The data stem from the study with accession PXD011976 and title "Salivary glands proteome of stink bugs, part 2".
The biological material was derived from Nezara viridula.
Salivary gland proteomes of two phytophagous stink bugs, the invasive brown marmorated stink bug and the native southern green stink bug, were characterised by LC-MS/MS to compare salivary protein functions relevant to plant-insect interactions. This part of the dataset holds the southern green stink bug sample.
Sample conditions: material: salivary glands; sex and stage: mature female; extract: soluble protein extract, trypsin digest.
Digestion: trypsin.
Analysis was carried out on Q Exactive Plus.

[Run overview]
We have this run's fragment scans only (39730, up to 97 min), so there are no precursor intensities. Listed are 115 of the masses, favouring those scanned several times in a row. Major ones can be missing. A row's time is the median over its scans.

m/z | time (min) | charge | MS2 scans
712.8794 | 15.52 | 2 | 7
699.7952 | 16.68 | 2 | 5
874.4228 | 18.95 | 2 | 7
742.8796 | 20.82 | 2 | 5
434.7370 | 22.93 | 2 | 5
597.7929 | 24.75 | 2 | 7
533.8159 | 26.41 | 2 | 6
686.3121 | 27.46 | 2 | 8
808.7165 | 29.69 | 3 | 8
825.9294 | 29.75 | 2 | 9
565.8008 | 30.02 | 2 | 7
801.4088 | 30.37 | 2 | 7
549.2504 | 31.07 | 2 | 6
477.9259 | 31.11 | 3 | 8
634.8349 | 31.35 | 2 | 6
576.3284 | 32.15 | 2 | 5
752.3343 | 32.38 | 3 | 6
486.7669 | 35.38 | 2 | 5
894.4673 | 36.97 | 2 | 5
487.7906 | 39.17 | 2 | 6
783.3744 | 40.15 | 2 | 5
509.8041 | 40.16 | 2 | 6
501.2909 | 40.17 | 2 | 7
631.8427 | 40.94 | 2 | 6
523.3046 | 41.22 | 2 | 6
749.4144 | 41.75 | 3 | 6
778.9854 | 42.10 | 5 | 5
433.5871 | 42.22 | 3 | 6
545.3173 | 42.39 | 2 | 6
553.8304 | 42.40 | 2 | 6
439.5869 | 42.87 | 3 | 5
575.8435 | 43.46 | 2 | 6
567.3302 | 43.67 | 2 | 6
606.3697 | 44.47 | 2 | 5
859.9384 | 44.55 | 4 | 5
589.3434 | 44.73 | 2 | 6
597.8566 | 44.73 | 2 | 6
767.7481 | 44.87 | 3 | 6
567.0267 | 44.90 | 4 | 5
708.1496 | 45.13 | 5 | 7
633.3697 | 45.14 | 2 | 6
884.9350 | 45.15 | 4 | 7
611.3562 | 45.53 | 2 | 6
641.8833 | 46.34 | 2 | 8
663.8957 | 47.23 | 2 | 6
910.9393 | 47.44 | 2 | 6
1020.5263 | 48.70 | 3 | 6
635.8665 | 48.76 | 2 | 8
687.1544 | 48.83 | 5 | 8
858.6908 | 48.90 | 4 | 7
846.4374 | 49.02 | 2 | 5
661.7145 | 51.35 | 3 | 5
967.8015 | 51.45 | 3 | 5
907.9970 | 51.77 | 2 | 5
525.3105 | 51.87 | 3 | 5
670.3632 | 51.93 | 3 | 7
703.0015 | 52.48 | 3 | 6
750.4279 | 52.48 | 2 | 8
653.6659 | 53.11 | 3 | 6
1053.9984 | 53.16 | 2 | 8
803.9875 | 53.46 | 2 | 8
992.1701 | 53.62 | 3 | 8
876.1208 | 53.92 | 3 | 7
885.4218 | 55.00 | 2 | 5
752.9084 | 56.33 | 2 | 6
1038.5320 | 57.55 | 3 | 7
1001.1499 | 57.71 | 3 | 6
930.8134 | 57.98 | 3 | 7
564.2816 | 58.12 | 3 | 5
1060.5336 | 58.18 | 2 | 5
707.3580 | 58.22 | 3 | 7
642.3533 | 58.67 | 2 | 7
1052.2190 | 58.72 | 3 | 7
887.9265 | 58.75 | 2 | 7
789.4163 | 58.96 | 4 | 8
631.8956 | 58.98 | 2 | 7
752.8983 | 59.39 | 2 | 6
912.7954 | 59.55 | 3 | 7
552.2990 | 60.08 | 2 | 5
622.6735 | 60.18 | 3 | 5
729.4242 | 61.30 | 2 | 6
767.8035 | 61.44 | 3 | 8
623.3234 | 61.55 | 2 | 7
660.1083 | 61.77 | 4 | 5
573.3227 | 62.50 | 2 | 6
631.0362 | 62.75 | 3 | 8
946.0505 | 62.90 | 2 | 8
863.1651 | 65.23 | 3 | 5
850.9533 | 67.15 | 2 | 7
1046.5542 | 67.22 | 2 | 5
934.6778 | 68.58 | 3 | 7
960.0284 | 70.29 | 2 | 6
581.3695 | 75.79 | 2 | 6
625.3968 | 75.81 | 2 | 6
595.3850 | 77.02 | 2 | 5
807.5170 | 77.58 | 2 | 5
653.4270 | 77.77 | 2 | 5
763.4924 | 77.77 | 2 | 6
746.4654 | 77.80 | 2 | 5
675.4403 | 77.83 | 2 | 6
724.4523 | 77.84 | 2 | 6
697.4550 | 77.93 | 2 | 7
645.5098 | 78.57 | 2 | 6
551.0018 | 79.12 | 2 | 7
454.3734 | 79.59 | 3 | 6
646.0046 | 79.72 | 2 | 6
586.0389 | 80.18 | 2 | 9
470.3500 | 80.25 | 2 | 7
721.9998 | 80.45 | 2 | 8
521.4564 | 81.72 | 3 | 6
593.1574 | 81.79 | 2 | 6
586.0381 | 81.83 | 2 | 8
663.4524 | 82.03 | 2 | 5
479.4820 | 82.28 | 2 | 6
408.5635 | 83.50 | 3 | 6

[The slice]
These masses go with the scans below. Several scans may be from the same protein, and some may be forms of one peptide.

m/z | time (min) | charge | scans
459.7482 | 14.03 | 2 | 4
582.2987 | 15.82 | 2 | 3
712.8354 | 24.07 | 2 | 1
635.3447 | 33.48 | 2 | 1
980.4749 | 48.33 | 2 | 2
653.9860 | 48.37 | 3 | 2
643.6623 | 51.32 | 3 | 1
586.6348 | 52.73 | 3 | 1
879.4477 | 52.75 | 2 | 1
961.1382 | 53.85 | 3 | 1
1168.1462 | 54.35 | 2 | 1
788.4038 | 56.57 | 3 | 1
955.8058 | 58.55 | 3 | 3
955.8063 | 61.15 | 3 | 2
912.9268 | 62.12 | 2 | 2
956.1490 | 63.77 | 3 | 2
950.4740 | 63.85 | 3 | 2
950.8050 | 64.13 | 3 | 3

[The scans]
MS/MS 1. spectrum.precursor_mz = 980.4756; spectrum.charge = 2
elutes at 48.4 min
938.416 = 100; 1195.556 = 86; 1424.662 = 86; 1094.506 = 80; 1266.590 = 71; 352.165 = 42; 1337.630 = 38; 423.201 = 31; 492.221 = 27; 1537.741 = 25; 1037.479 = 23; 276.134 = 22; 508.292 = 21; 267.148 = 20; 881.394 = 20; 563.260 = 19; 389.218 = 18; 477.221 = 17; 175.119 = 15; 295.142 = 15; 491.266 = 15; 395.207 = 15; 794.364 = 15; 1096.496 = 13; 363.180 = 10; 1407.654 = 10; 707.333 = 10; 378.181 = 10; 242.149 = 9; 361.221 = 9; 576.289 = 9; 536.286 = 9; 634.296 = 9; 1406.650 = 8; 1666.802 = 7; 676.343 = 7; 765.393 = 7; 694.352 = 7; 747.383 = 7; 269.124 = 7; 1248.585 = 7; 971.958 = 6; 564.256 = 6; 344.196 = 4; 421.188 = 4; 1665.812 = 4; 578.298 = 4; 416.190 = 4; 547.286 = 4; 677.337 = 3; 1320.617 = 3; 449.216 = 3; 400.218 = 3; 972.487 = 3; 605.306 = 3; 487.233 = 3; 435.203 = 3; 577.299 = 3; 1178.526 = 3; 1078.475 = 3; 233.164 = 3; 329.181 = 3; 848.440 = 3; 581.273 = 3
Identified fragments: y1 at 175.119, internal-GAL at 242.149, a2 at 267.148, internal-FGA at 276.134, b2 at 295.142, internal-GALS at 329.181, b3 at 352.165, y3 at 363.180, internal-FGAL at 389.218, a4 at 395.207, b4 at 423.201, y4 at 477.221, a5 at 508.292, b5 at 536.286, y5 at 576.289, b6-H2O at 605.306, b7-H2O at 676.343, b7 at 694.352, y6 at 707.333, b8-H2O at 747.383, b8 at 765.393, y7 at 794.364, y8 at 881.394, y9 at 938.416, precursor-NH3++ at 971.958, y10 at 1037.479, y11 at 1094.506, y12-NH3 at 1178.526, y12 at 1195.556, y13-H2O at 1248.585, y13 at 1266.590, y14 at 1337.630, y15-H2O at 1406.650, y15-H2O M+1 at 1407.654, y15 at 1424.662, y16 at 1537.741, y18 at 1665.812, y18 M+1 at 1666.802
Candidate: FFGALSAATGVGSSMVNGMR
ID confidence: confident
Protein: Neuropeptide (NEZAVI_LOCUS10464, A0A9P0HGL9)

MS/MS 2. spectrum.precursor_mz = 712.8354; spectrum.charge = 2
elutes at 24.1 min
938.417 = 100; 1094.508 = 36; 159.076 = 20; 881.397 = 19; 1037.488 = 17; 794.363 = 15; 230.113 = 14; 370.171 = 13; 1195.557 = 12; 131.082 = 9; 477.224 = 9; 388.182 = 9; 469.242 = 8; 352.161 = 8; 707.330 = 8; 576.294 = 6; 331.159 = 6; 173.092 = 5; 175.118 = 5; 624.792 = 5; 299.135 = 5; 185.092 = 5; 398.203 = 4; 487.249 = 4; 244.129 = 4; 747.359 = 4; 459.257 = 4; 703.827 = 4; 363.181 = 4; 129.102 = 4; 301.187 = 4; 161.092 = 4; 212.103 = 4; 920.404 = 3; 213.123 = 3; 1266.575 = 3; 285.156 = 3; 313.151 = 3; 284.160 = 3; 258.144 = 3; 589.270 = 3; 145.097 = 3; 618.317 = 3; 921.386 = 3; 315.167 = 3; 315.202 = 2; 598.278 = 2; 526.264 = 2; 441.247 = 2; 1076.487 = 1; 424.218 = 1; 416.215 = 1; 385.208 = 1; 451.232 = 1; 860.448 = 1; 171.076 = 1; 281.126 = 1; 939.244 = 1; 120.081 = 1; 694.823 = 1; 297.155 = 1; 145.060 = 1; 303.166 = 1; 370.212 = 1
Against scan 1, the neutral mass is about 535.28 Da lighter. Shared peaks include scan 1's y6, y7, y8, y9, y10, y11, y12 and y13. Moved by the same mass: that scan's b7 to 159.076 (b2 here), b8 to 230.113 (b3 here).
Identified fragments: a2 at 131.082, internal-GS at 145.060, internal-AT-CO at 145.097, b2 at 159.076, internal-AT at 173.092, y1 at 175.118, b3-H2O at 212.103, b3 at 230.113, internal-AAT at 244.129, internal-TGV at 258.144, a4 at 303.166, b4-H2O at 313.151, internal-TGVG at 315.167, b4 at 331.159, y3 at 363.181, b5-H2O at 370.171, b5 at 388.182, a6 at 459.257, b6-H2O at 469.242, y4 at 477.224, b6 at 487.249, b7-H2O at 526.264, y5 at 576.294, y12-H2O++ at 589.270, y12++ at 598.278, y13-H2O++ at 624.792, precursor-H2O++ at 703.827, y6 at 707.330, y7 at 794.363, y8 at 881.397, y9-H2O at 920.404, y9-NH3 at 921.386, y9 at 938.417, y10 at 1037.488, y11-H2O at 1076.487, y11 at 1094.508, y12 at 1195.557, y13 at 1266.575
Candidate: SAATGVGSSMVNGMR
ID confidence: confident
Protein: Neuropeptide (NEZAVI_LOCUS10464, A0A9P0HGL9)

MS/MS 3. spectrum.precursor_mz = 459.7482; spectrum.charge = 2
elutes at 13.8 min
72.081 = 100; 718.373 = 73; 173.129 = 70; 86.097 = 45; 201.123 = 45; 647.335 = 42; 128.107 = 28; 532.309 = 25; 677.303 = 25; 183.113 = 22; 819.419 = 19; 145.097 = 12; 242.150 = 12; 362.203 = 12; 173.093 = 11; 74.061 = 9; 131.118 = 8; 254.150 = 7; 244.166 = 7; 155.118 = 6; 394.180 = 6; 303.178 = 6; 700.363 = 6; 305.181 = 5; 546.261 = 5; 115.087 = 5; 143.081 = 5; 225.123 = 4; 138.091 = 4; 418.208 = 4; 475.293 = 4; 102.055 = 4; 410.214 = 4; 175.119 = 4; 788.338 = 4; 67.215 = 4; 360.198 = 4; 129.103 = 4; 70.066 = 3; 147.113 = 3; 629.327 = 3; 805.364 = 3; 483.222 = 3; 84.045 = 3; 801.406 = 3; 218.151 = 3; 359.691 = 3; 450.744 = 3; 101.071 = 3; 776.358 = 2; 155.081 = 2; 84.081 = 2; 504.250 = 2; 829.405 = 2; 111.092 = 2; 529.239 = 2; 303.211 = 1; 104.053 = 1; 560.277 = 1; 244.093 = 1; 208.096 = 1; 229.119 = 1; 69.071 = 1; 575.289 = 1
Identified fragments: imm(V) at 72.081, imm(T) at 74.061, imm(K-NH3) at 84.081, imm(L/I) at 86.097, y1-H2O at 129.103, internal-TA-CO at 145.097, y1 at 147.113, internal-TA-H2O at 155.081, internal-TA at 173.093, a2 at 173.129, b2-H2O at 183.113, b2 at 201.123, y2 at 218.151, internal-AN[Deamidated]G at 244.093, a3 at 244.166, b3-H2O at 254.150, y3 at 305.181, y8++ at 359.691, y4 at 362.203, y9++ at 410.214, precursor-H2O++ at 450.744, y5 at 475.293, y6 at 532.309, y7-H2O at 629.327, y7 at 647.335, y8-H2O at 700.363, y8 at 718.373, y9-H2O at 801.406, y9 at 819.419
Candidate: VTAN[Deamidated]GLGSAK
ID confidence: confident
Protein: Neuropeptide (NEZAVI_LOCUS10464, A0A9P0HGL9)

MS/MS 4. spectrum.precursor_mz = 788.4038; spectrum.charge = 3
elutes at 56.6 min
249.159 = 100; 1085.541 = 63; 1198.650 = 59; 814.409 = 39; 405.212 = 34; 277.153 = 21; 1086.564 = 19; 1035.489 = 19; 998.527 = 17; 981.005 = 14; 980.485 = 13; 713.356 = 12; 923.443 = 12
Identified fragments: a2 at 249.159, b2 at 277.153, b3 at 405.212, y6 at 713.356, y7 at 814.409, y17++ at 923.443, y9 at 998.527, y10 at 1085.541, y11 at 1198.650
Candidate: YIQLNDSSMIISALTSHLNDK
ID confidence: probable
Protein: Glutaredoxin domain-containing protein (NEZAVI_LOCUS5183, A0A9P0EIA2)

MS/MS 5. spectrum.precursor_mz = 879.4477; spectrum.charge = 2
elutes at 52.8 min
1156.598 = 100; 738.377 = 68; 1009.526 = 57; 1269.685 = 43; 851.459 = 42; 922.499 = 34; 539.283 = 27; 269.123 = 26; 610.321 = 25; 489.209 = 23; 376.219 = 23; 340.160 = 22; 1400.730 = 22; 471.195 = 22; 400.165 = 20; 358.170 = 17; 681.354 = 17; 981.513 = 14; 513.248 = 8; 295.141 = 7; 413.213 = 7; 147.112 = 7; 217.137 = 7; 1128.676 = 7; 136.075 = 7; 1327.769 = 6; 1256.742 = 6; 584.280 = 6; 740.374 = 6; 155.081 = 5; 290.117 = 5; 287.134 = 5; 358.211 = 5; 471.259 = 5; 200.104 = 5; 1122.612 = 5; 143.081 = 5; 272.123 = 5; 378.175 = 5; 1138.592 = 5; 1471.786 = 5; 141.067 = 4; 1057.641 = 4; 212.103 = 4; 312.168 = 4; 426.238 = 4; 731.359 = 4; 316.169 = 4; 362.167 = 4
Identified fragments: imm(Y) at 136.075, internal-AA at 143.081, y1 at 147.112, b3 at 200.104, b4-H2O at 269.123, b4 at 287.134, internal-SAM at 290.117, internal-AMI at 316.169, b5-H2O at 340.160, b5 at 358.170, y4-H2O at 358.211, y4 at 376.219, y9++ at 426.238, b6-H2O at 471.195, b6 at 489.209, y5 at 539.283, b7-H2O at 584.280, y6 at 610.321, y7 at 681.354, b8-H2O at 731.359, y8 at 738.377, y9 at 851.459, y10 at 922.499, y11 at 1009.526, y12-H2O at 1138.592, y12 at 1156.598, y13 at 1269.685, y14 at 1400.730, y15 at 1471.786
Candidate: GAASAMIFSALGAAYGTAK
ID confidence: confident
Protein: V-type proton ATPase proteolipid subunit (NEZAVI_LOCUS3714, A0A9P0E652)

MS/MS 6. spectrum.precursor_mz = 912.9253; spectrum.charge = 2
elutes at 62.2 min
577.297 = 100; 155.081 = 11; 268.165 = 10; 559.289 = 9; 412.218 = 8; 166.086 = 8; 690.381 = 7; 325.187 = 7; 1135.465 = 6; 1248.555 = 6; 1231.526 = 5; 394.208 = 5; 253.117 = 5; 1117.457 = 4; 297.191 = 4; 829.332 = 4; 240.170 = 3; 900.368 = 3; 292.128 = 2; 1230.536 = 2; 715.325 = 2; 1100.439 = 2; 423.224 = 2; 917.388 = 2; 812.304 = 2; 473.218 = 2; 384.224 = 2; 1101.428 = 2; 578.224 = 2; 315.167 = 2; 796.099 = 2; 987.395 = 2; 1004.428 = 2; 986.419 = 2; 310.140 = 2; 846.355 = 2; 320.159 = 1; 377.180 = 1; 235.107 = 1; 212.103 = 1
Identified fragments: internal-PG at 155.081, y1 at 166.086, y2-H2O at 235.107, y2 at 253.117, internal-IPG at 268.165, y3-H2O at 292.128, y3 at 310.140, internal-GLGS at 315.167, internal-PGLG at 325.187, internal-PGLGS at 412.218, y4 at 423.224, b5 at 473.218, y6-H2O at 559.289, y6 at 577.297, y7 at 690.381, b8 at 715.325, b9-NH3 at 829.332, b9 at 846.355, b10-NH3 at 900.368, b10 at 917.388, b11-H2O at 986.419, b11-NH3 at 987.395, b11 at 1004.428, b12-H2O at 1117.457, b12 at 1135.465, b13-H2O at 1230.536, b13-NH3 at 1231.526, b13 at 1248.555
Candidate: AGVNMGANMASMIPGLGSF
ID confidence: confident
Protein: Neuropeptide (NEZAVI_LOCUS10464, A0A9P0HGL9)

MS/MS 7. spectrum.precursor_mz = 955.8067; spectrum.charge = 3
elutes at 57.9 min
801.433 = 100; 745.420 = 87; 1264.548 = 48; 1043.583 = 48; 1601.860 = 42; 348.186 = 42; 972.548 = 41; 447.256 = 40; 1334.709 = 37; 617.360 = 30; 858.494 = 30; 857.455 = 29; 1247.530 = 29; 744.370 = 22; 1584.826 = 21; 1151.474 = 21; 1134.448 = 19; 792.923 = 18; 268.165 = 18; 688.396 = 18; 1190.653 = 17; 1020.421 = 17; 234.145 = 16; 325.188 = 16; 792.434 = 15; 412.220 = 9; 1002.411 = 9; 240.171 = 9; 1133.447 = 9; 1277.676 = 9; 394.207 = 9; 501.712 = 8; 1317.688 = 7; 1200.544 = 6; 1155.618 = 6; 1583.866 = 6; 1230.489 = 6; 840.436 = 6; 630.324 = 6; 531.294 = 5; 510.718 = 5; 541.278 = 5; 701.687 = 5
Identified fragments: y2 at 234.145, internal-IPG at 268.165, internal-PGLG at 325.188, y3 at 348.186, internal-PGLGS at 412.220, y4 at 447.256, y6 at 617.360, y7 at 688.396, y8 at 745.420, y17-H2O++ at 792.434, y17-NH3++ at 792.923, y17++ at 801.433, y10 at 972.548, b11-H2O at 1002.411, b11 at 1020.421, y11 at 1043.583, b12-H2O at 1133.447, b12-NH3 at 1134.448, b12 at 1151.474, y12 at 1190.653, b13-CH4SO at 1200.544, b13-NH3 at 1247.530, b13 at 1264.548, y13 at 1277.676, y14-NH3 at 1317.688, y14 at 1334.709, y17-H2O at 1583.866, y17-NH3 at 1584.826, y17 at 1601.860
Candidate: AGVNM[Oxidation]GANMASMIPGLGSFANLGAGIVNSK
ID confidence: possible
Competing matches: AGVNMGANM[Oxidation]ASMIPGLGSFANLGAGIVNSK (possible)
Protein: Neuropeptide (NEZAVI_LOCUS10464, A0A9P0HGL9)

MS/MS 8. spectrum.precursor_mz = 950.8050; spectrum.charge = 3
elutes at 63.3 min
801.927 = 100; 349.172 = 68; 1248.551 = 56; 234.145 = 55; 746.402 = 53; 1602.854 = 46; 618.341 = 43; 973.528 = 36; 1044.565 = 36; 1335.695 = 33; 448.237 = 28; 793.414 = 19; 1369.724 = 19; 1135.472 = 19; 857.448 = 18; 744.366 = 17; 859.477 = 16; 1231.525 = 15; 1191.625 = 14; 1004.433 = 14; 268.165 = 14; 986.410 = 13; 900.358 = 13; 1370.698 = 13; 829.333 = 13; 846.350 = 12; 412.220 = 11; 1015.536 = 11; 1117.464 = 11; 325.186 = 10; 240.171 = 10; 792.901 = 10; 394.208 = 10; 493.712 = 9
Relative to scan 6, the neutral mass is about 1025.56 Da heavier. Shared peaks include scan 6's b9, b11, b12 and b13. Moved by the same mass: scan 6's y1 to 1191.625 (y12 here), y3 to 1335.695 (y14 here), y6 to 1602.854 (y17 here).
Identified fragments: y2 at 234.145, internal-IPG at 268.165, internal-PGLG at 325.186, y3 at 349.172, internal-PGLGS at 412.220, y4 at 448.237, y6 at 618.341, y8 at 746.402, y17-NH3++ at 793.414, y17++ at 801.927, b9-NH3 at 829.333, b9 at 846.350, y9 at 859.477, b10-NH3 at 900.358, y10 at 973.528, b11-H2O at 986.410, b11 at 1004.433, y11 at 1044.565, b12-H2O at 1117.464, b12 at 1135.472, y12 at 1191.625, b13-NH3 at 1231.525, b13 at 1248.551, y14 at 1335.695, y17 at 1602.854
Candidate: AGVNMGANMASMIPGLGSFANLGAGIVN[Deamidated]SK
ID confidence: probable
Protein: Neuropeptide (NEZAVI_LOCUS10464, A0A9P0HGL9)

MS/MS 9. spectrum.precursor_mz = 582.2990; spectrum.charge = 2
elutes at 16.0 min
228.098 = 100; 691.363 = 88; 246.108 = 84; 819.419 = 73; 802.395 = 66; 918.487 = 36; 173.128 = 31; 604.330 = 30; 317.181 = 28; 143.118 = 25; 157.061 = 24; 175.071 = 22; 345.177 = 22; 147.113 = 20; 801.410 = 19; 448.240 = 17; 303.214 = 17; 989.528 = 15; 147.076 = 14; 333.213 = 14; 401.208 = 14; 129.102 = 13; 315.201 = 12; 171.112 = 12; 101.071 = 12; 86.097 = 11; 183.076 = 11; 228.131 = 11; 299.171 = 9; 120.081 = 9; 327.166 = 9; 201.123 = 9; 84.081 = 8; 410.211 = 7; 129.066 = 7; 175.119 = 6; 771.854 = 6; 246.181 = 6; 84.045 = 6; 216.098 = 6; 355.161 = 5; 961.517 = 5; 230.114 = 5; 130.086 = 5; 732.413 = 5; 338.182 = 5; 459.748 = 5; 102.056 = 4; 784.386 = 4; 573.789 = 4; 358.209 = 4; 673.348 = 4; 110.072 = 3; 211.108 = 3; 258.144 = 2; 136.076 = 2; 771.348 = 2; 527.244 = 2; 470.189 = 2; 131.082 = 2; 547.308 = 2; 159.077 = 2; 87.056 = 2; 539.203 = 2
Identified fragments: imm(Q-NH3) at 84.045, imm(K-NH3) at 84.081, imm(Q) at 101.071, y1-H2O at 129.102, y1-NH3 at 130.086, internal-SA-CO at 131.082, internal-AV-CO at 143.118, a2 at 147.076, y1 at 147.113, b2-H2O at 157.061, internal-SA at 159.077, internal-AV at 171.112, b2 at 175.071, internal-QS at 216.098, b3-H2O at 228.098, b3 at 246.108, y2 at 246.181, internal-SAV at 258.144, internal-AVQ at 299.171, y3-H2O at 315.201, a4 at 317.181, b4-H2O at 327.166, y3 at 333.213, b4 at 345.177, y8-H2O++ at 401.208, y8++ at 410.211, y4 at 448.240, y9++ at 459.748, y5 at 547.308, precursor-NH3++ at 573.789, y6 at 604.330, y7-H2O at 673.348, y7 at 691.363, y8-H2O at 801.410, y8-NH3 at 802.395, y8 at 819.419, y9 at 918.487, y10 at 989.528
Candidate: SSAVQSGVDSVK
ID confidence: confident
Protein: Neuropeptide (NEZAVI_LOCUS10464, A0A9P0HGL9)

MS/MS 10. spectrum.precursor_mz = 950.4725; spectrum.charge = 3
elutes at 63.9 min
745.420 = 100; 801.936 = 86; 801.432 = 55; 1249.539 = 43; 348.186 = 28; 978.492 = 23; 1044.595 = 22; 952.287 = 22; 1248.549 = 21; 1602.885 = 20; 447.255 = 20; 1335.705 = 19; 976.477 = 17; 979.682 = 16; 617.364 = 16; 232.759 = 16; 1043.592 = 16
Compared with scan 8, this peptide measures about 1.00 Da lighter. The peaks in common include that scan's b13. Shifted by that mass, divided by the ion's charge: that scan's y8 to 745.420, y17++ to 801.432.
Identified fragments: y3 at 348.186, y4 at 447.255, y6 at 617.364, y8 at 745.420, y17++ at 801.432, y17++ M+1 at 801.936, y11 at 1043.592, b13 at 1248.549
Candidate: AGVNMGANMASMIPGLGSFANLGAGIVNSK
ID confidence: possible
Protein: Neuropeptide (NEZAVI_LOCUS10464, A0A9P0HGL9), if the peptide is right

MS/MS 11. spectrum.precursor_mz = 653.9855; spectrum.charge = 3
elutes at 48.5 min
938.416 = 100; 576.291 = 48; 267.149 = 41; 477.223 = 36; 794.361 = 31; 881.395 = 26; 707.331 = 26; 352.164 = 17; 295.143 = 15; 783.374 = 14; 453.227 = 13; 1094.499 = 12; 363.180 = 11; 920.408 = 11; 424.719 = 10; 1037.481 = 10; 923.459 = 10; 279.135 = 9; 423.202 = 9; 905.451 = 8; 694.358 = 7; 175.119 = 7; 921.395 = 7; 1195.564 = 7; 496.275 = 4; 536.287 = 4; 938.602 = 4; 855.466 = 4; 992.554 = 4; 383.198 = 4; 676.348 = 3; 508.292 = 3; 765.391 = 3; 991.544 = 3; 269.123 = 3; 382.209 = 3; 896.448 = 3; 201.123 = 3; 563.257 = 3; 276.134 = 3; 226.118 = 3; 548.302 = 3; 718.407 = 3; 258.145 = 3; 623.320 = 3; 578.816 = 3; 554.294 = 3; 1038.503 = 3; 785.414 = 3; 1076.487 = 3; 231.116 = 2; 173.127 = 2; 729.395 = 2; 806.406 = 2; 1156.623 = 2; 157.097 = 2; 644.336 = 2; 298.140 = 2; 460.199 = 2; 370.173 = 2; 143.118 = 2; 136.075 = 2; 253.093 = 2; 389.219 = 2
The same neutral mass as scan 1, in a different charge state and at about the same time. Recurring here: scan 1's y5, y6, y7, y8, y9, y10, y11 and y12.
Identified fragments: internal-GV at 157.097, internal-LS-CO at 173.127, y1 at 175.119, internal-LS at 201.123, internal-MV at 231.116, internal-TGV at 258.145, a2 at 267.149, internal-FGA at 276.134, b2 at 295.143, b3 at 352.164, y3 at 363.180, internal-FGAL at 389.219, b4 at 423.202, y4-NH3 at 460.199, y4 at 477.223, a5 at 508.292, b5 at 536.287, y5 at 576.291, b6 at 623.320, b7-H2O at 676.348, b7 at 694.358, y6 at 707.331, b8 at 765.391, y7 at 794.361, y8 at 881.395, b10-H2O at 905.451, y9-H2O at 920.408, y9-NH3 at 921.395, b10 at 923.459, y9 at 938.416, y10 at 1037.481, y11-H2O at 1076.487, y11 at 1094.499, y12 at 1195.564
Candidate: FFGALSAATGVGSSMVNGMR
ID confidence: confident
Protein: Neuropeptide (NEZAVI_LOCUS10464, A0A9P0HGL9)

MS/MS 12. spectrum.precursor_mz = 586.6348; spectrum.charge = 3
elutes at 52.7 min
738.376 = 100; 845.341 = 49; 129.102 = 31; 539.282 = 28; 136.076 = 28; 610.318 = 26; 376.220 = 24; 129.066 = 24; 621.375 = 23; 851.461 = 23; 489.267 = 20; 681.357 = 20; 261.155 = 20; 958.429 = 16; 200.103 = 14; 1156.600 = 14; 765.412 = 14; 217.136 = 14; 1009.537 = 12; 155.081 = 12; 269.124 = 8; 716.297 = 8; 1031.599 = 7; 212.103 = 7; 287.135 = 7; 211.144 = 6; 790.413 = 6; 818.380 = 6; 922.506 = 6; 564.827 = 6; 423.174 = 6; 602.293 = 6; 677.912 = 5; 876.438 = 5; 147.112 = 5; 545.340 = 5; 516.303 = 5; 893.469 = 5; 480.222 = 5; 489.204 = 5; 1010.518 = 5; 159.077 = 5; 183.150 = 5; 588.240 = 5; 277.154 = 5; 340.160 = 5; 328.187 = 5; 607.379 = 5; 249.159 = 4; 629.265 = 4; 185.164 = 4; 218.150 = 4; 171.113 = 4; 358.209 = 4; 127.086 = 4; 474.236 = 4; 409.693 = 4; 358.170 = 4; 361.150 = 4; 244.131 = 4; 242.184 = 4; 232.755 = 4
The same neutral mass as scan 5, at another charge and at about the same time. Shared peaks include scan 5's y5, y6, y7, y8, y9, y10, y11 and y12.
Identified fragments: b2 at 129.066, y1-H2O at 129.102, imm(Y) at 136.076, y1 at 147.112, internal-AS at 159.077, internal-LG at 171.113, b3 at 200.103, y2 at 218.150, b4-H2O at 269.124, b4 at 287.135, b5-H2O at 340.160, b5 at 358.170, y4-H2O at 358.209, y4 at 376.220, y5 at 539.282, b7 at 602.293, y6 at 610.318, y7 at 681.357, y8 at 738.376, b9-H2O at 818.380, y9 at 851.461, y10 at 922.506, y11 at 1009.537, y12 at 1156.600
Candidate: GAASAMIFSALGAAYGTAK
ID confidence: confident
Protein: V-type proton ATPase proteolipid subunit (NEZAVI_LOCUS3714, A0A9P0E652)

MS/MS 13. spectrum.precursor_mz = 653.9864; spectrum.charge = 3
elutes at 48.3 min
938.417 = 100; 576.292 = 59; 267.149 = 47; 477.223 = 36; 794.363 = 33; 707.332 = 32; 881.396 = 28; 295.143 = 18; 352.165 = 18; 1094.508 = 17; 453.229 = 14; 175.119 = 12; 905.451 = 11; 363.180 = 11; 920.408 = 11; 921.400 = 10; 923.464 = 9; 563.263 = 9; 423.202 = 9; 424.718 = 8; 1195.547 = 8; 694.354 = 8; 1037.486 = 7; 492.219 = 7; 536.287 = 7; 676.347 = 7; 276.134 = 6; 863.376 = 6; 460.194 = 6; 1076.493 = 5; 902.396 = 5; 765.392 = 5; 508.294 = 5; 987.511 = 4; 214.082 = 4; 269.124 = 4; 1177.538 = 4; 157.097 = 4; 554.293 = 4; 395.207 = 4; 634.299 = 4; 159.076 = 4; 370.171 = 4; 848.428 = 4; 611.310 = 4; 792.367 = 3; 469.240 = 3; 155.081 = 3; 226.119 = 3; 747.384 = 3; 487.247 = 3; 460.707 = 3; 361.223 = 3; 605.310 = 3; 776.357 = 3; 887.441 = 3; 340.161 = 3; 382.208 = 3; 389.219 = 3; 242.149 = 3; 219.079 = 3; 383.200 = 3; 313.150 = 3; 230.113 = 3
The same neutral mass as scan 1, in a different charge state and at about the same time. Recurring here: that scan's y5, y6, y7, y8, y9, y10, y11 and y12.
Identified fragments: internal-GV at 157.097, internal-SA at 159.076, y1 at 175.119, internal-SM at 219.079, internal-SAA at 230.113, internal-GAL at 242.149, a2 at 267.149, internal-FGA at 276.134, b2 at 295.143, b3 at 352.165, y3 at 363.180, internal-FGAL at 389.219, a4 at 395.207, b4 at 423.202, y4-NH3 at 460.194, y9-H2O++ at 460.707, y4 at 477.223, a5 at 508.294, b5 at 536.287, y5 at 576.292, b6-H2O at 605.310, b7-H2O at 676.347, b7 at 694.354, y6 at 707.332, b8-H2O at 747.384, b8 at 765.392, y7-H2O at 776.357, y7 at 794.363, b9-H2O at 848.428, y8 at 881.396, b10-H2O at 905.451, y9-H2O at 920.408, b10 at 923.464, y9 at 938.417, y10 at 1037.486, y11-H2O at 1076.493, y11 at 1094.508, y12-H2O at 1177.538, y12 at 1195.547
Candidate: FFGALSAATGVGSSMVNGMR
ID confidence: confident
Protein: Neuropeptide (NEZAVI_LOCUS10464, A0A9P0HGL9)

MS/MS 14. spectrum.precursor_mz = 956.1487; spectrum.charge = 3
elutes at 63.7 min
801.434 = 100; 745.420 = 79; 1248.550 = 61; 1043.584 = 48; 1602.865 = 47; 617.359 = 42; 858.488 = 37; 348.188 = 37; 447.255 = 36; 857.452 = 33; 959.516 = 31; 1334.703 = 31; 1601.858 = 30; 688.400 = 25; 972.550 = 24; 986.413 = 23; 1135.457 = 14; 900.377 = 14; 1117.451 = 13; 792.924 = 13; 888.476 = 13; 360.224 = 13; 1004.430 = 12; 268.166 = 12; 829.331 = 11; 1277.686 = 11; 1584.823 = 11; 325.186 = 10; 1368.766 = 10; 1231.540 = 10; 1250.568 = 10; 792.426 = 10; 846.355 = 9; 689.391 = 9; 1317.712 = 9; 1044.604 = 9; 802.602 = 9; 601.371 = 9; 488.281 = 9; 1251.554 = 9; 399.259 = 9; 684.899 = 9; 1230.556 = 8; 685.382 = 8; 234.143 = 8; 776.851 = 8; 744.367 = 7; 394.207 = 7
Identified fragments: y2 at 234.143, internal-IPG at 268.166, internal-PGLG at 325.186, y3 at 348.188, y4 at 447.255, y6 at 617.359, y7 at 688.400, y8 at 745.420, y17-H2O++ at 792.426, y17-NH3++ at 792.924, y17++ at 801.434, b9-NH3 at 829.331, b9 at 846.355, y9 at 858.488, b10-NH3 at 900.377, y10 at 972.550, b11-H2O at 986.413, b11 at 1004.430, y11 at 1043.584, y13 at 1277.686, y14 at 1334.703, y17-NH3 at 1584.823, y17 at 1601.858, y17 M+1 at 1602.865
Candidate: AGVNMGANMASM[Oxidation]IPGLGSFANLGAGIVNSK selected as M+1
ID confidence: likely
Competing matches: AGVNMGANMASMIP[Oxidation]GLGSFANLGAGIVNSK selected as M+1 (unlikely)
Protein: Neuropeptide (NEZAVI_LOCUS10464, A0A9P0HGL9)

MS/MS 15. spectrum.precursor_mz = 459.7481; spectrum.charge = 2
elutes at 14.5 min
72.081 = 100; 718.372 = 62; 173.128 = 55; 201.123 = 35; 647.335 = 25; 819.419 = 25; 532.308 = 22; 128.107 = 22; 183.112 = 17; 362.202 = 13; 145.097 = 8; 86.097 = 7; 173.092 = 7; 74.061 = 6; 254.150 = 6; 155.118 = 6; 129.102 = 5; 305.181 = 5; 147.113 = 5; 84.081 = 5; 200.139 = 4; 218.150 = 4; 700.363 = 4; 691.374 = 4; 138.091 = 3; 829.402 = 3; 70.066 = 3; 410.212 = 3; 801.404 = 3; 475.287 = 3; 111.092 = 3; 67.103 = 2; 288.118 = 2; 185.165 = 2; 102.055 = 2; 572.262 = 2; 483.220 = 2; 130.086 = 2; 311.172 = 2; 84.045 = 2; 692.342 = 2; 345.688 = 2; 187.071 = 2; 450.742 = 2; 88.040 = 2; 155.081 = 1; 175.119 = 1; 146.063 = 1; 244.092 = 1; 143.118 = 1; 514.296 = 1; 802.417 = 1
The same precursor as scan 3. The peaks in common include scan 3's y3, y4, y5, y6, y7, y8, y9 and y9++.
Identified fragments: imm(V) at 72.081, imm(T) at 74.061, imm(K-NH3) at 84.081, imm(L/I) at 86.097, y1-H2O at 129.102, y1-NH3 at 130.086, internal-TA-CO at 145.097, y1 at 147.113, internal-TA-H2O at 155.081, internal-TA at 173.092, a2 at 173.128, b2-H2O at 183.112, internal-AN[Deamidated] at 187.071, y2-H2O at 200.139, b2 at 201.123, y2 at 218.150, internal-AN[Deamidated]G at 244.092, b3-H2O at 254.150, internal-TAN[Deamidated] at 288.118, y3 at 305.181, y4 at 362.202, y9++ at 410.212, precursor-H2O++ at 450.742, y5 at 475.287, y6-H2O at 514.296, y6 at 532.308, y7 at 647.335, y8-H2O at 700.363, y8 at 718.372, y9-H2O at 801.404, y9 at 819.419
Candidate: VTAN[Deamidated]GLGSAK
ID confidence: confident
Protein: Neuropeptide (NEZAVI_LOCUS10464, A0A9P0HGL9)

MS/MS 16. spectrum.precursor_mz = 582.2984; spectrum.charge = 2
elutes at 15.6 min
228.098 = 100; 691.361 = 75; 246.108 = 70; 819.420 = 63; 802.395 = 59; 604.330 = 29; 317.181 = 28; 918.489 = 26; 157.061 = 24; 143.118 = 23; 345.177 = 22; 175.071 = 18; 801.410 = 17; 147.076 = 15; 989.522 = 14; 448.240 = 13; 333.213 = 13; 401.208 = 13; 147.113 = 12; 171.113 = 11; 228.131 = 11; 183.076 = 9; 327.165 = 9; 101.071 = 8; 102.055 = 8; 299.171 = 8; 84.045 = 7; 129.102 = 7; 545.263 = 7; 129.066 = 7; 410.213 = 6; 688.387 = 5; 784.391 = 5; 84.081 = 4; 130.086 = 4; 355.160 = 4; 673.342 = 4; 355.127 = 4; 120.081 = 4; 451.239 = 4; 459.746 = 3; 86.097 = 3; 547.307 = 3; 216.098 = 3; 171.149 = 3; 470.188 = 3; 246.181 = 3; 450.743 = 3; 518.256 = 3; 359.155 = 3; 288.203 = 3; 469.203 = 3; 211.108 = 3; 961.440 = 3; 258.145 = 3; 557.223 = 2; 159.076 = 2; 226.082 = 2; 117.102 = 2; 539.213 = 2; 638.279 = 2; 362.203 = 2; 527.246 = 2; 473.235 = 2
The same precursor as scan 9 and at about the same time. Recurring here: scan 9's y5, y6, y7, y8, y8++, y9, y9++ and y10.
Identified fragments: imm(Q-NH3) at 84.045, imm(K-NH3) at 84.081, imm(Q) at 101.071, y1-H2O at 129.102, y1-NH3 at 130.086, internal-AV-CO at 143.118, a2 at 147.076, y1 at 147.113, b2-H2O at 157.061, internal-SA at 159.076, internal-AV at 171.113, b2 at 175.071, internal-QS at 216.098, b3-H2O at 228.098, b3 at 246.108, y2 at 246.181, internal-SAV at 258.145, internal-AVQ at 299.171, a4 at 317.181, b4-H2O at 327.165, y3 at 333.213, b4 at 345.177, internal-SGVD at 359.155, y8-H2O++ at 401.208, y8++ at 410.213, y4 at 448.240, y9-H2O++ at 450.743, y9-NH3++ at 451.239, y9++ at 459.746, b5 at 473.235, y5 at 547.307, y6 at 604.330, y7 at 691.361, y8-H2O at 801.410, y8-NH3 at 802.395, y8 at 819.420, y9 at 918.489, y10 at 989.522
Candidate: SSAVQSGVDSVK
ID confidence: confident
Protein: Neuropeptide (NEZAVI_LOCUS10464, A0A9P0HGL9)

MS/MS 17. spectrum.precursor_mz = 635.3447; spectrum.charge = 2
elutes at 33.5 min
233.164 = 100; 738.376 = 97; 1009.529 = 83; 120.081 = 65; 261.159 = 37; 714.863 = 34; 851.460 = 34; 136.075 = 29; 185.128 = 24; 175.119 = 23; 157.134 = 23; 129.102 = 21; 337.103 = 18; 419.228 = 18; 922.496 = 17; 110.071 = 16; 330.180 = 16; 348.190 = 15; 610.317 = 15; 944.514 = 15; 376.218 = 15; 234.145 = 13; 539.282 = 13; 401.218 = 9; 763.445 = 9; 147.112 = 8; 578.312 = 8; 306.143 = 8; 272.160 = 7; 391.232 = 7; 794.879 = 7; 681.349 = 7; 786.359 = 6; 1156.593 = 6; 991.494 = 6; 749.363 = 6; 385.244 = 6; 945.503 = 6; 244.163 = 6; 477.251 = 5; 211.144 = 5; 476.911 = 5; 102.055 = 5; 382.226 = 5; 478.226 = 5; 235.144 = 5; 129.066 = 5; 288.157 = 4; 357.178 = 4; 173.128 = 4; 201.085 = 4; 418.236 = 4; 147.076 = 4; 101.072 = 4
Compared with scan 5, the neutral mass is about 488.21 Da lighter. Recurring here: scan 5's y5, y6, y7, y8, y9, y10, y11 and y12.
Identified fragments: internal-GA-CO at 101.072, imm(F) at 120.081, internal-GA at 129.066, y1-H2O at 129.102, imm(Y) at 136.075, y1 at 147.112, internal-AL-CO at 157.134, internal-AL at 185.128, a2 at 233.164, b2 at 261.159, internal-SAL at 272.160, internal-FSA at 306.143, b3-H2O at 330.180, b3 at 348.190, y4 at 376.218, a4 at 391.232, b4-H2O at 401.218, b4 at 419.228, y5 at 539.282, y6 at 610.317, y7 at 681.349, y8 at 738.376, y9 at 851.460, y10 at 922.496, y11 at 1009.529, y12 at 1156.593
Candidate: IFSALGAAYGTAK
ID confidence: confident
Protein: V-type proton ATPase proteolipid subunit (NEZAVI_LOCUS3714, A0A9P0E652)

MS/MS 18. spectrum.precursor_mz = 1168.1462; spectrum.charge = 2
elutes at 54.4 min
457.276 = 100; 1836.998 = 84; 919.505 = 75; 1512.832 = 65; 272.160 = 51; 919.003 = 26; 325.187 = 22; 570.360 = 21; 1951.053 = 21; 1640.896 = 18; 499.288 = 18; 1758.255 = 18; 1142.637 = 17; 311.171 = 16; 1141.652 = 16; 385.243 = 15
Identified fragments: b3 at 272.160, internal-NPV at 311.171, internal-LNP at 325.187, b4 at 385.243, y4 at 457.276, b5 at 499.288, y5 at 570.360, y17++ at 919.003, y10 at 1141.652, y14 at 1512.832, y15 at 1640.896, y17 at 1836.998, y18 at 1951.053
Candidate: SALLNPVQGNTVTLLDELPNVK
ID confidence: probable
Protein: Glutaredoxin domain-containing protein (NEZAVI_LOCUS5183, A0A9P0EIA2)

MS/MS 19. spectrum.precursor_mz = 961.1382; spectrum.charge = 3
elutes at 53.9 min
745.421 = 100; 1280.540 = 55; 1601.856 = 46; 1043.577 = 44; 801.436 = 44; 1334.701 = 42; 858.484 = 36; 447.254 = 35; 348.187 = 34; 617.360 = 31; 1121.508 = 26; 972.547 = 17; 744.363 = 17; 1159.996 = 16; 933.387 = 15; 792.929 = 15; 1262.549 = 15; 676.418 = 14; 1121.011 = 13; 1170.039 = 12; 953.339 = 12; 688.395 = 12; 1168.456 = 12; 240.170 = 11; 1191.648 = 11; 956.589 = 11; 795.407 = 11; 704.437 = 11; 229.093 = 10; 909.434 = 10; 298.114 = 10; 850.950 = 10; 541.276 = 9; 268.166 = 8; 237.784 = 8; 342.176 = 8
Identified fragments: internal-IPG at 268.166, b4 at 342.176, y3 at 348.187, y4 at 447.254, y6 at 617.360, y7 at 688.395, y8 at 745.421, y17++ at 801.436, b10 at 933.387, y10 at 972.547, y11 at 1043.577, b13 at 1280.540, y14 at 1334.701, y17 at 1601.856
Candidate: AGVNMGANM[Oxidation]ASM[Oxidation]IPGLGSFANLGAGIVNSK
ID confidence: possible
Competing matches: AGVNM[Oxidation]GANMASM[Oxidation]IPGLGSFANLGAGIVNSK (unlikely); AGVNM[Oxidation]GANM[Oxidation]ASMIPGLGSFANLGAGIVNSK (unlikely)
Protein: Neuropeptide (NEZAVI_LOCUS10464, A0A9P0HGL9)

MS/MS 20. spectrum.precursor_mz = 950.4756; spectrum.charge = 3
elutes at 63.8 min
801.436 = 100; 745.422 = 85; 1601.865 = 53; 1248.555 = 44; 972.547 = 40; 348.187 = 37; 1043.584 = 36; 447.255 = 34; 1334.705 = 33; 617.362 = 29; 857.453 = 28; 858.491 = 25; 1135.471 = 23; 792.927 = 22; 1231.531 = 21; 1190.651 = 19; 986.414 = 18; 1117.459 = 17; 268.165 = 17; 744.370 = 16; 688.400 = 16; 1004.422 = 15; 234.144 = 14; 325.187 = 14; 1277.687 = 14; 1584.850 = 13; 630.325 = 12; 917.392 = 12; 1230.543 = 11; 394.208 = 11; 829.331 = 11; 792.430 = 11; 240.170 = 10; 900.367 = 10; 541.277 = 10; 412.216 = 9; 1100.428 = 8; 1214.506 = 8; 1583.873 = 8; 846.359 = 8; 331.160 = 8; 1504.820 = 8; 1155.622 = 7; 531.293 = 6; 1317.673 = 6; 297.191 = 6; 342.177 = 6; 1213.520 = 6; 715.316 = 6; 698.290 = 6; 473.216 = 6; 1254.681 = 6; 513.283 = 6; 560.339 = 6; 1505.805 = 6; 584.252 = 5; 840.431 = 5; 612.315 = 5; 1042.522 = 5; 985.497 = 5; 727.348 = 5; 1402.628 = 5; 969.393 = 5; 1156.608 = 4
Against scan 8, the neutral mass is about 0.99 Da lighter. Recurring here: that scan's b9, b11, b12, b13 and y2. Moved by the same mass: that scan's y3 to 348.187, y4 to 447.255, y6 to 617.362, y8 to 745.422, y10 to 972.547.
Identified fragments: y2 at 234.144, internal-IPG at 268.165, internal-PGLG at 325.187, y3-NH3 at 331.160, b4 at 342.177, y3 at 348.187, internal-PGLGS at 412.216, y4 at 447.255, b5 at 473.216, y5 at 560.339, b7-NH3 at 584.252, y6 at 617.362, y7 at 688.400, b8-NH3 at 698.290, b8 at 715.316, y8 at 745.422, y17-H2O++ at 792.430, y17-NH3++ at 792.927, y17++ at 801.436, b9-NH3 at 829.331, b9 at 846.359, b10-NH3 at 900.367, b10 at 917.392, y10 at 972.547, b11-H2O at 986.414, b11 at 1004.422, y11 at 1043.584, b12-H2O at 1117.459, b12 at 1135.471, y12 at 1190.651, b13-H2O at 1230.543, b13-NH3 at 1231.531, b13 at 1248.555, y13 at 1277.687, y14-NH3 at 1317.673, y14 at 1334.705, b15 at 1402.628, y16 at 1504.820, y17-NH3 at 1584.850, y17 at 1601.865
Candidate: AGVNMGANMASMIPGLGSFANLGAGIVNSK
ID confidence: confident
Protein: Neuropeptide (NEZAVI_LOCUS10464, A0A9P0HGL9)

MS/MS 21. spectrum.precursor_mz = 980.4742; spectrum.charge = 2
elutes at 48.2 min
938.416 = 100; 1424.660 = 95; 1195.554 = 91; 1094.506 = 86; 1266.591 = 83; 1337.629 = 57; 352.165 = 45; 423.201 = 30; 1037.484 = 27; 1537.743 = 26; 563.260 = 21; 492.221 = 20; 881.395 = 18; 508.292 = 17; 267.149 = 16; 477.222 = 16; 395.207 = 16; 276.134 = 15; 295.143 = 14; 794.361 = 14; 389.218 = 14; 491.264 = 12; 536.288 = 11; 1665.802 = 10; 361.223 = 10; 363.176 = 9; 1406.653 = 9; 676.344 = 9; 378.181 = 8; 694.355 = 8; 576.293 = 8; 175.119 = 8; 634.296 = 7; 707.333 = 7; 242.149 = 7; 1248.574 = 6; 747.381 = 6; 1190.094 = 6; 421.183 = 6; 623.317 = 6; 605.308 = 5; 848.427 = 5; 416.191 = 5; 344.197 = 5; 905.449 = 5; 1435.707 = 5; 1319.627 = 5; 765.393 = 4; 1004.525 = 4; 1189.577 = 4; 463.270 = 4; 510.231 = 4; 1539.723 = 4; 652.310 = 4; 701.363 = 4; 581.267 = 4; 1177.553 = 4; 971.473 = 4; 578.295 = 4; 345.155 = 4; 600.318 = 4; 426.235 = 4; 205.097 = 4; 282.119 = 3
The same neutral mass as scan 11, at another charge and at about the same time. Recurring here: that scan's y5, y6, y7, y8, y9, y10, y11 and y12.
Identified fragments: y1 at 175.119, internal-FG at 205.097, internal-GAL at 242.149, a2 at 267.149, internal-FGA at 276.134, b2 at 295.143, internal-MVN at 345.155, b3 at 352.165, y3 at 363.176, internal-FGAL at 389.218, a4 at 395.207, b4 at 423.201, y4 at 477.222, a5 at 508.292, b5 at 536.288, y5 at 576.293, b6-H2O at 605.308, b6 at 623.317, b7-H2O at 676.344, b7 at 694.355, y6 at 707.333, b8-H2O at 747.381, b8 at 765.393, y7 at 794.361, b9-H2O at 848.427, y8 at 881.395, b10-H2O at 905.449, y9 at 938.416, precursor-H2O++ at 971.473, b11-H2O at 1004.525, y10 at 1037.484, y11 at 1094.506, y12-H2O at 1177.553, y12 at 1195.554, y13-H2O at 1248.574, y13 at 1266.591, y14-H2O at 1319.627, y14 at 1337.629, y15-H2O at 1406.653, y15 at 1424.660, y16 at 1537.743, y18 at 1665.802
Candidate: FFGALSAATGVGSSMVNGMR
ID confidence: confident
Protein: Neuropeptide (NEZAVI_LOCUS10464, A0A9P0HGL9)

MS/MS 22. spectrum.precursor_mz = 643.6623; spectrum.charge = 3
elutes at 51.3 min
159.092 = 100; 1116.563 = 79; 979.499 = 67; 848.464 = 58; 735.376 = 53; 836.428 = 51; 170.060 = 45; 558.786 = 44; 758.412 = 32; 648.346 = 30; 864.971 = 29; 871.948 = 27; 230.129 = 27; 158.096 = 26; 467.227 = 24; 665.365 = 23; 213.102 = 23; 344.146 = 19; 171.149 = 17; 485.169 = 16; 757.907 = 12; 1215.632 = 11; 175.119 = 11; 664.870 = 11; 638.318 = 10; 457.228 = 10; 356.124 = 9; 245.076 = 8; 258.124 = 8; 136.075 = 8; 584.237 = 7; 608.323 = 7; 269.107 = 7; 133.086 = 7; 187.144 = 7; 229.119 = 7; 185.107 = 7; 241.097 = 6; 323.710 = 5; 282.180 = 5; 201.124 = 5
Identified fragments: imm(Y) at 136.075, imm(W) at 159.092, y1 at 175.119, internal-LS at 201.124, internal-EV at 229.119, a2 at 230.129, internal-DE at 245.076, b2 at 258.124, internal-HM at 269.107, internal-DEV at 344.146, internal-DEVL at 457.228, y9++ at 558.786, y10++ at 608.323, y5 at 648.346, y6 at 735.376, y14++ at 836.428, y7 at 848.464, y15++ at 871.948, y8 at 979.499, y9 at 1116.563, y10 at 1215.632
Candidate: WADEVLVHMLSPNVYR
ID confidence: confident
Protein: Glutaredoxin domain-containing protein (NEZAVI_LOCUS5183, A0A9P0EIA2)

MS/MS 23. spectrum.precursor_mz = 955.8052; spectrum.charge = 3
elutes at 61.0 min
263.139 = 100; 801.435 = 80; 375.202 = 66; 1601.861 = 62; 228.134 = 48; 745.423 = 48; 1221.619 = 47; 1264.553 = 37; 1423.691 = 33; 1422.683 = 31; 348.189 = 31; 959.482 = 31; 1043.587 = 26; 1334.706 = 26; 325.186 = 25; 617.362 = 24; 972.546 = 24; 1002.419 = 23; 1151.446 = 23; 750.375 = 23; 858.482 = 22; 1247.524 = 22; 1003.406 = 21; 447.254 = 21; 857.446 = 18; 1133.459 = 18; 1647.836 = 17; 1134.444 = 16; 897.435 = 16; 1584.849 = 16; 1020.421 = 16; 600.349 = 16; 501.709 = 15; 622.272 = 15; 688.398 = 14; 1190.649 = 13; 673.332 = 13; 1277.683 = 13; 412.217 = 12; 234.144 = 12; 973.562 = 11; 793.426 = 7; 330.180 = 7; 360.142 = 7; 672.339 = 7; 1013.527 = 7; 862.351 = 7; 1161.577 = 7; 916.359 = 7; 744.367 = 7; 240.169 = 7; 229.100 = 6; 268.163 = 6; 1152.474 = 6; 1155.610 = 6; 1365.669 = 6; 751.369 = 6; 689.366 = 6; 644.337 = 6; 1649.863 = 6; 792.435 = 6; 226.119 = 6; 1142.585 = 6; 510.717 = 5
Against scan 20, this peptide measures about 15.99 Da heavier. The peaks in common include scan 20's y8, y10, y11, y12, y13, y14, y17 and y17++. Shifted by that mass: scan 20's b9 to 862.351, b11 to 1020.421, b13 to 1264.553.
Identified fragments: b3 at 228.134, y2 at 234.144, internal-IPG at 268.163, internal-PGLG at 325.186, y3-H2O at 330.180, y3 at 348.189, internal-PGLGS at 412.217, y4 at 447.254, y6 at 617.362, y7 at 688.398, y8 at 745.423, y17-H2O++ at 792.435, y17++ at 801.435, b9 at 862.351, b10-NH3 at 916.359, y10 at 972.546, b11-H2O at 1002.419, b11 at 1020.421, y11 at 1043.587, b12-H2O at 1133.459, b12-NH3 at 1134.444, y12 at 1190.649, b13-NH3 at 1247.524, b13 at 1264.553, y13 at 1277.683, y14 at 1334.706, y17-NH3 at 1584.849, y17 at 1601.861
Candidate: AGVNMGANM[Oxidation]ASMIPGLGSFANLGAGIVNSK
ID confidence: possible
Competing matches: AGVNM[Oxidation]GANMASMIPGLGSFANLGAGIVNSK (possible)
Protein: Neuropeptide (NEZAVI_LOCUS10464, A0A9P0HGL9)

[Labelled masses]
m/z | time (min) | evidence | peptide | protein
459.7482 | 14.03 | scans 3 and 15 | VTAN[Deamidated]GLGSAK | Neuropeptide (A0A9P0HGL9)
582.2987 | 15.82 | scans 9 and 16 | SSAVQSGVDSVK | Neuropeptide (A0A9P0HGL9)
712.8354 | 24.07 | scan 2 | SAATGVGSSMVNGMR | Neuropeptide (A0A9P0HGL9)
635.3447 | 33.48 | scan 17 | IFSALGAAYGTAK | V-type proton ATPase proteolipid subunit (A0A9P0E652)
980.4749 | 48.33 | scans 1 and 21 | FFGALSAATGVGSSMVNGMR | Neuropeptide (A0A9P0HGL9)
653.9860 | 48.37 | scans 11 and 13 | FFGALSAATGVGSSMVNGMR | Neuropeptide (A0A9P0HGL9)
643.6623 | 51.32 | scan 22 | WADEVLVHMLSPNVYR | Glutaredoxin domain-containing protein (A0A9P0EIA2)
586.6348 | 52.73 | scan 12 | GAASAMIFSALGAAYGTAK | V-type proton ATPase proteolipid subunit (A0A9P0E652)
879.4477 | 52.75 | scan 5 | GAASAMIFSALGAAYGTAK | V-type proton ATPase proteolipid subunit (A0A9P0E652)
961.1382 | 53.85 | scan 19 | AGVNMGANM[Oxidation]ASM[Oxidation]IPGLGSFANLGAGIVNSK (site uncertain) | Neuropeptide (A0A9P0HGL9)
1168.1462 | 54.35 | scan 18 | SALLNPVQGNTVTLLDELPNVK | Glutaredoxin domain-containing protein (A0A9P0EIA2)
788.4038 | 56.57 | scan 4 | YIQLNDSSMIISALTSHLNDK | Glutaredoxin domain-containing protein (A0A9P0EIA2)
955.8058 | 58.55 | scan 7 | AGVNM[Oxidation]GANMASMIPGLGSFANLGAGIVNSK (site uncertain) | Neuropeptide (A0A9P0HGL9)
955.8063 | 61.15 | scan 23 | AGVNMGANM[Oxidation]ASMIPGLGSFANLGAGIVNSK (site uncertain) | Neuropeptide (A0A9P0HGL9)
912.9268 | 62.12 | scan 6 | AGVNMGANMASMIPGLGSF | Neuropeptide (A0A9P0HGL9)
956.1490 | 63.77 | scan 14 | AGVNMGANMASM[Oxidation]IPGLGSFANLGAGIVNSK selected as M+1 (site uncertain) | Neuropeptide (A0A9P0HGL9)
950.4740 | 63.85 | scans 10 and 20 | AGVNMGANMASMIPGLGSFANLGAGIVNSK | Neuropeptide (A0A9P0HGL9)
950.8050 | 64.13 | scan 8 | AGVNMGANMASMIPGLGSFANLGAGIVN[Deamidated]SK | Neuropeptide (A0A9P0HGL9)

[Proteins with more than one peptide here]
- Scans 1, 2, 3, 6, 7, 8, 9, 11, 13, 14, 15, 16, 19, 20, 21 and 23: 6 peptides of Neuropeptide (NEZAVI_LOCUS10464, A0A9P0HGL9). These scans cover residues 21-92 of its 254 residues. Scan 10 may belong here too.
- Scans 4, 18 and 22: 3 peptides of Glutaredoxin domain-containing protein (NEZAVI_LOCUS5183, A0A9P0EIA2). These scans cover residues 76-97, 170-190 and 247-262 of its 397 residues.
- Scans 5, 12 and 17: 2 peptides of V-type proton ATPase proteolipid subunit (NEZAVI_LOCUS3714, A0A9P0E652). These scans cover residues 16-34 of its 155 residues.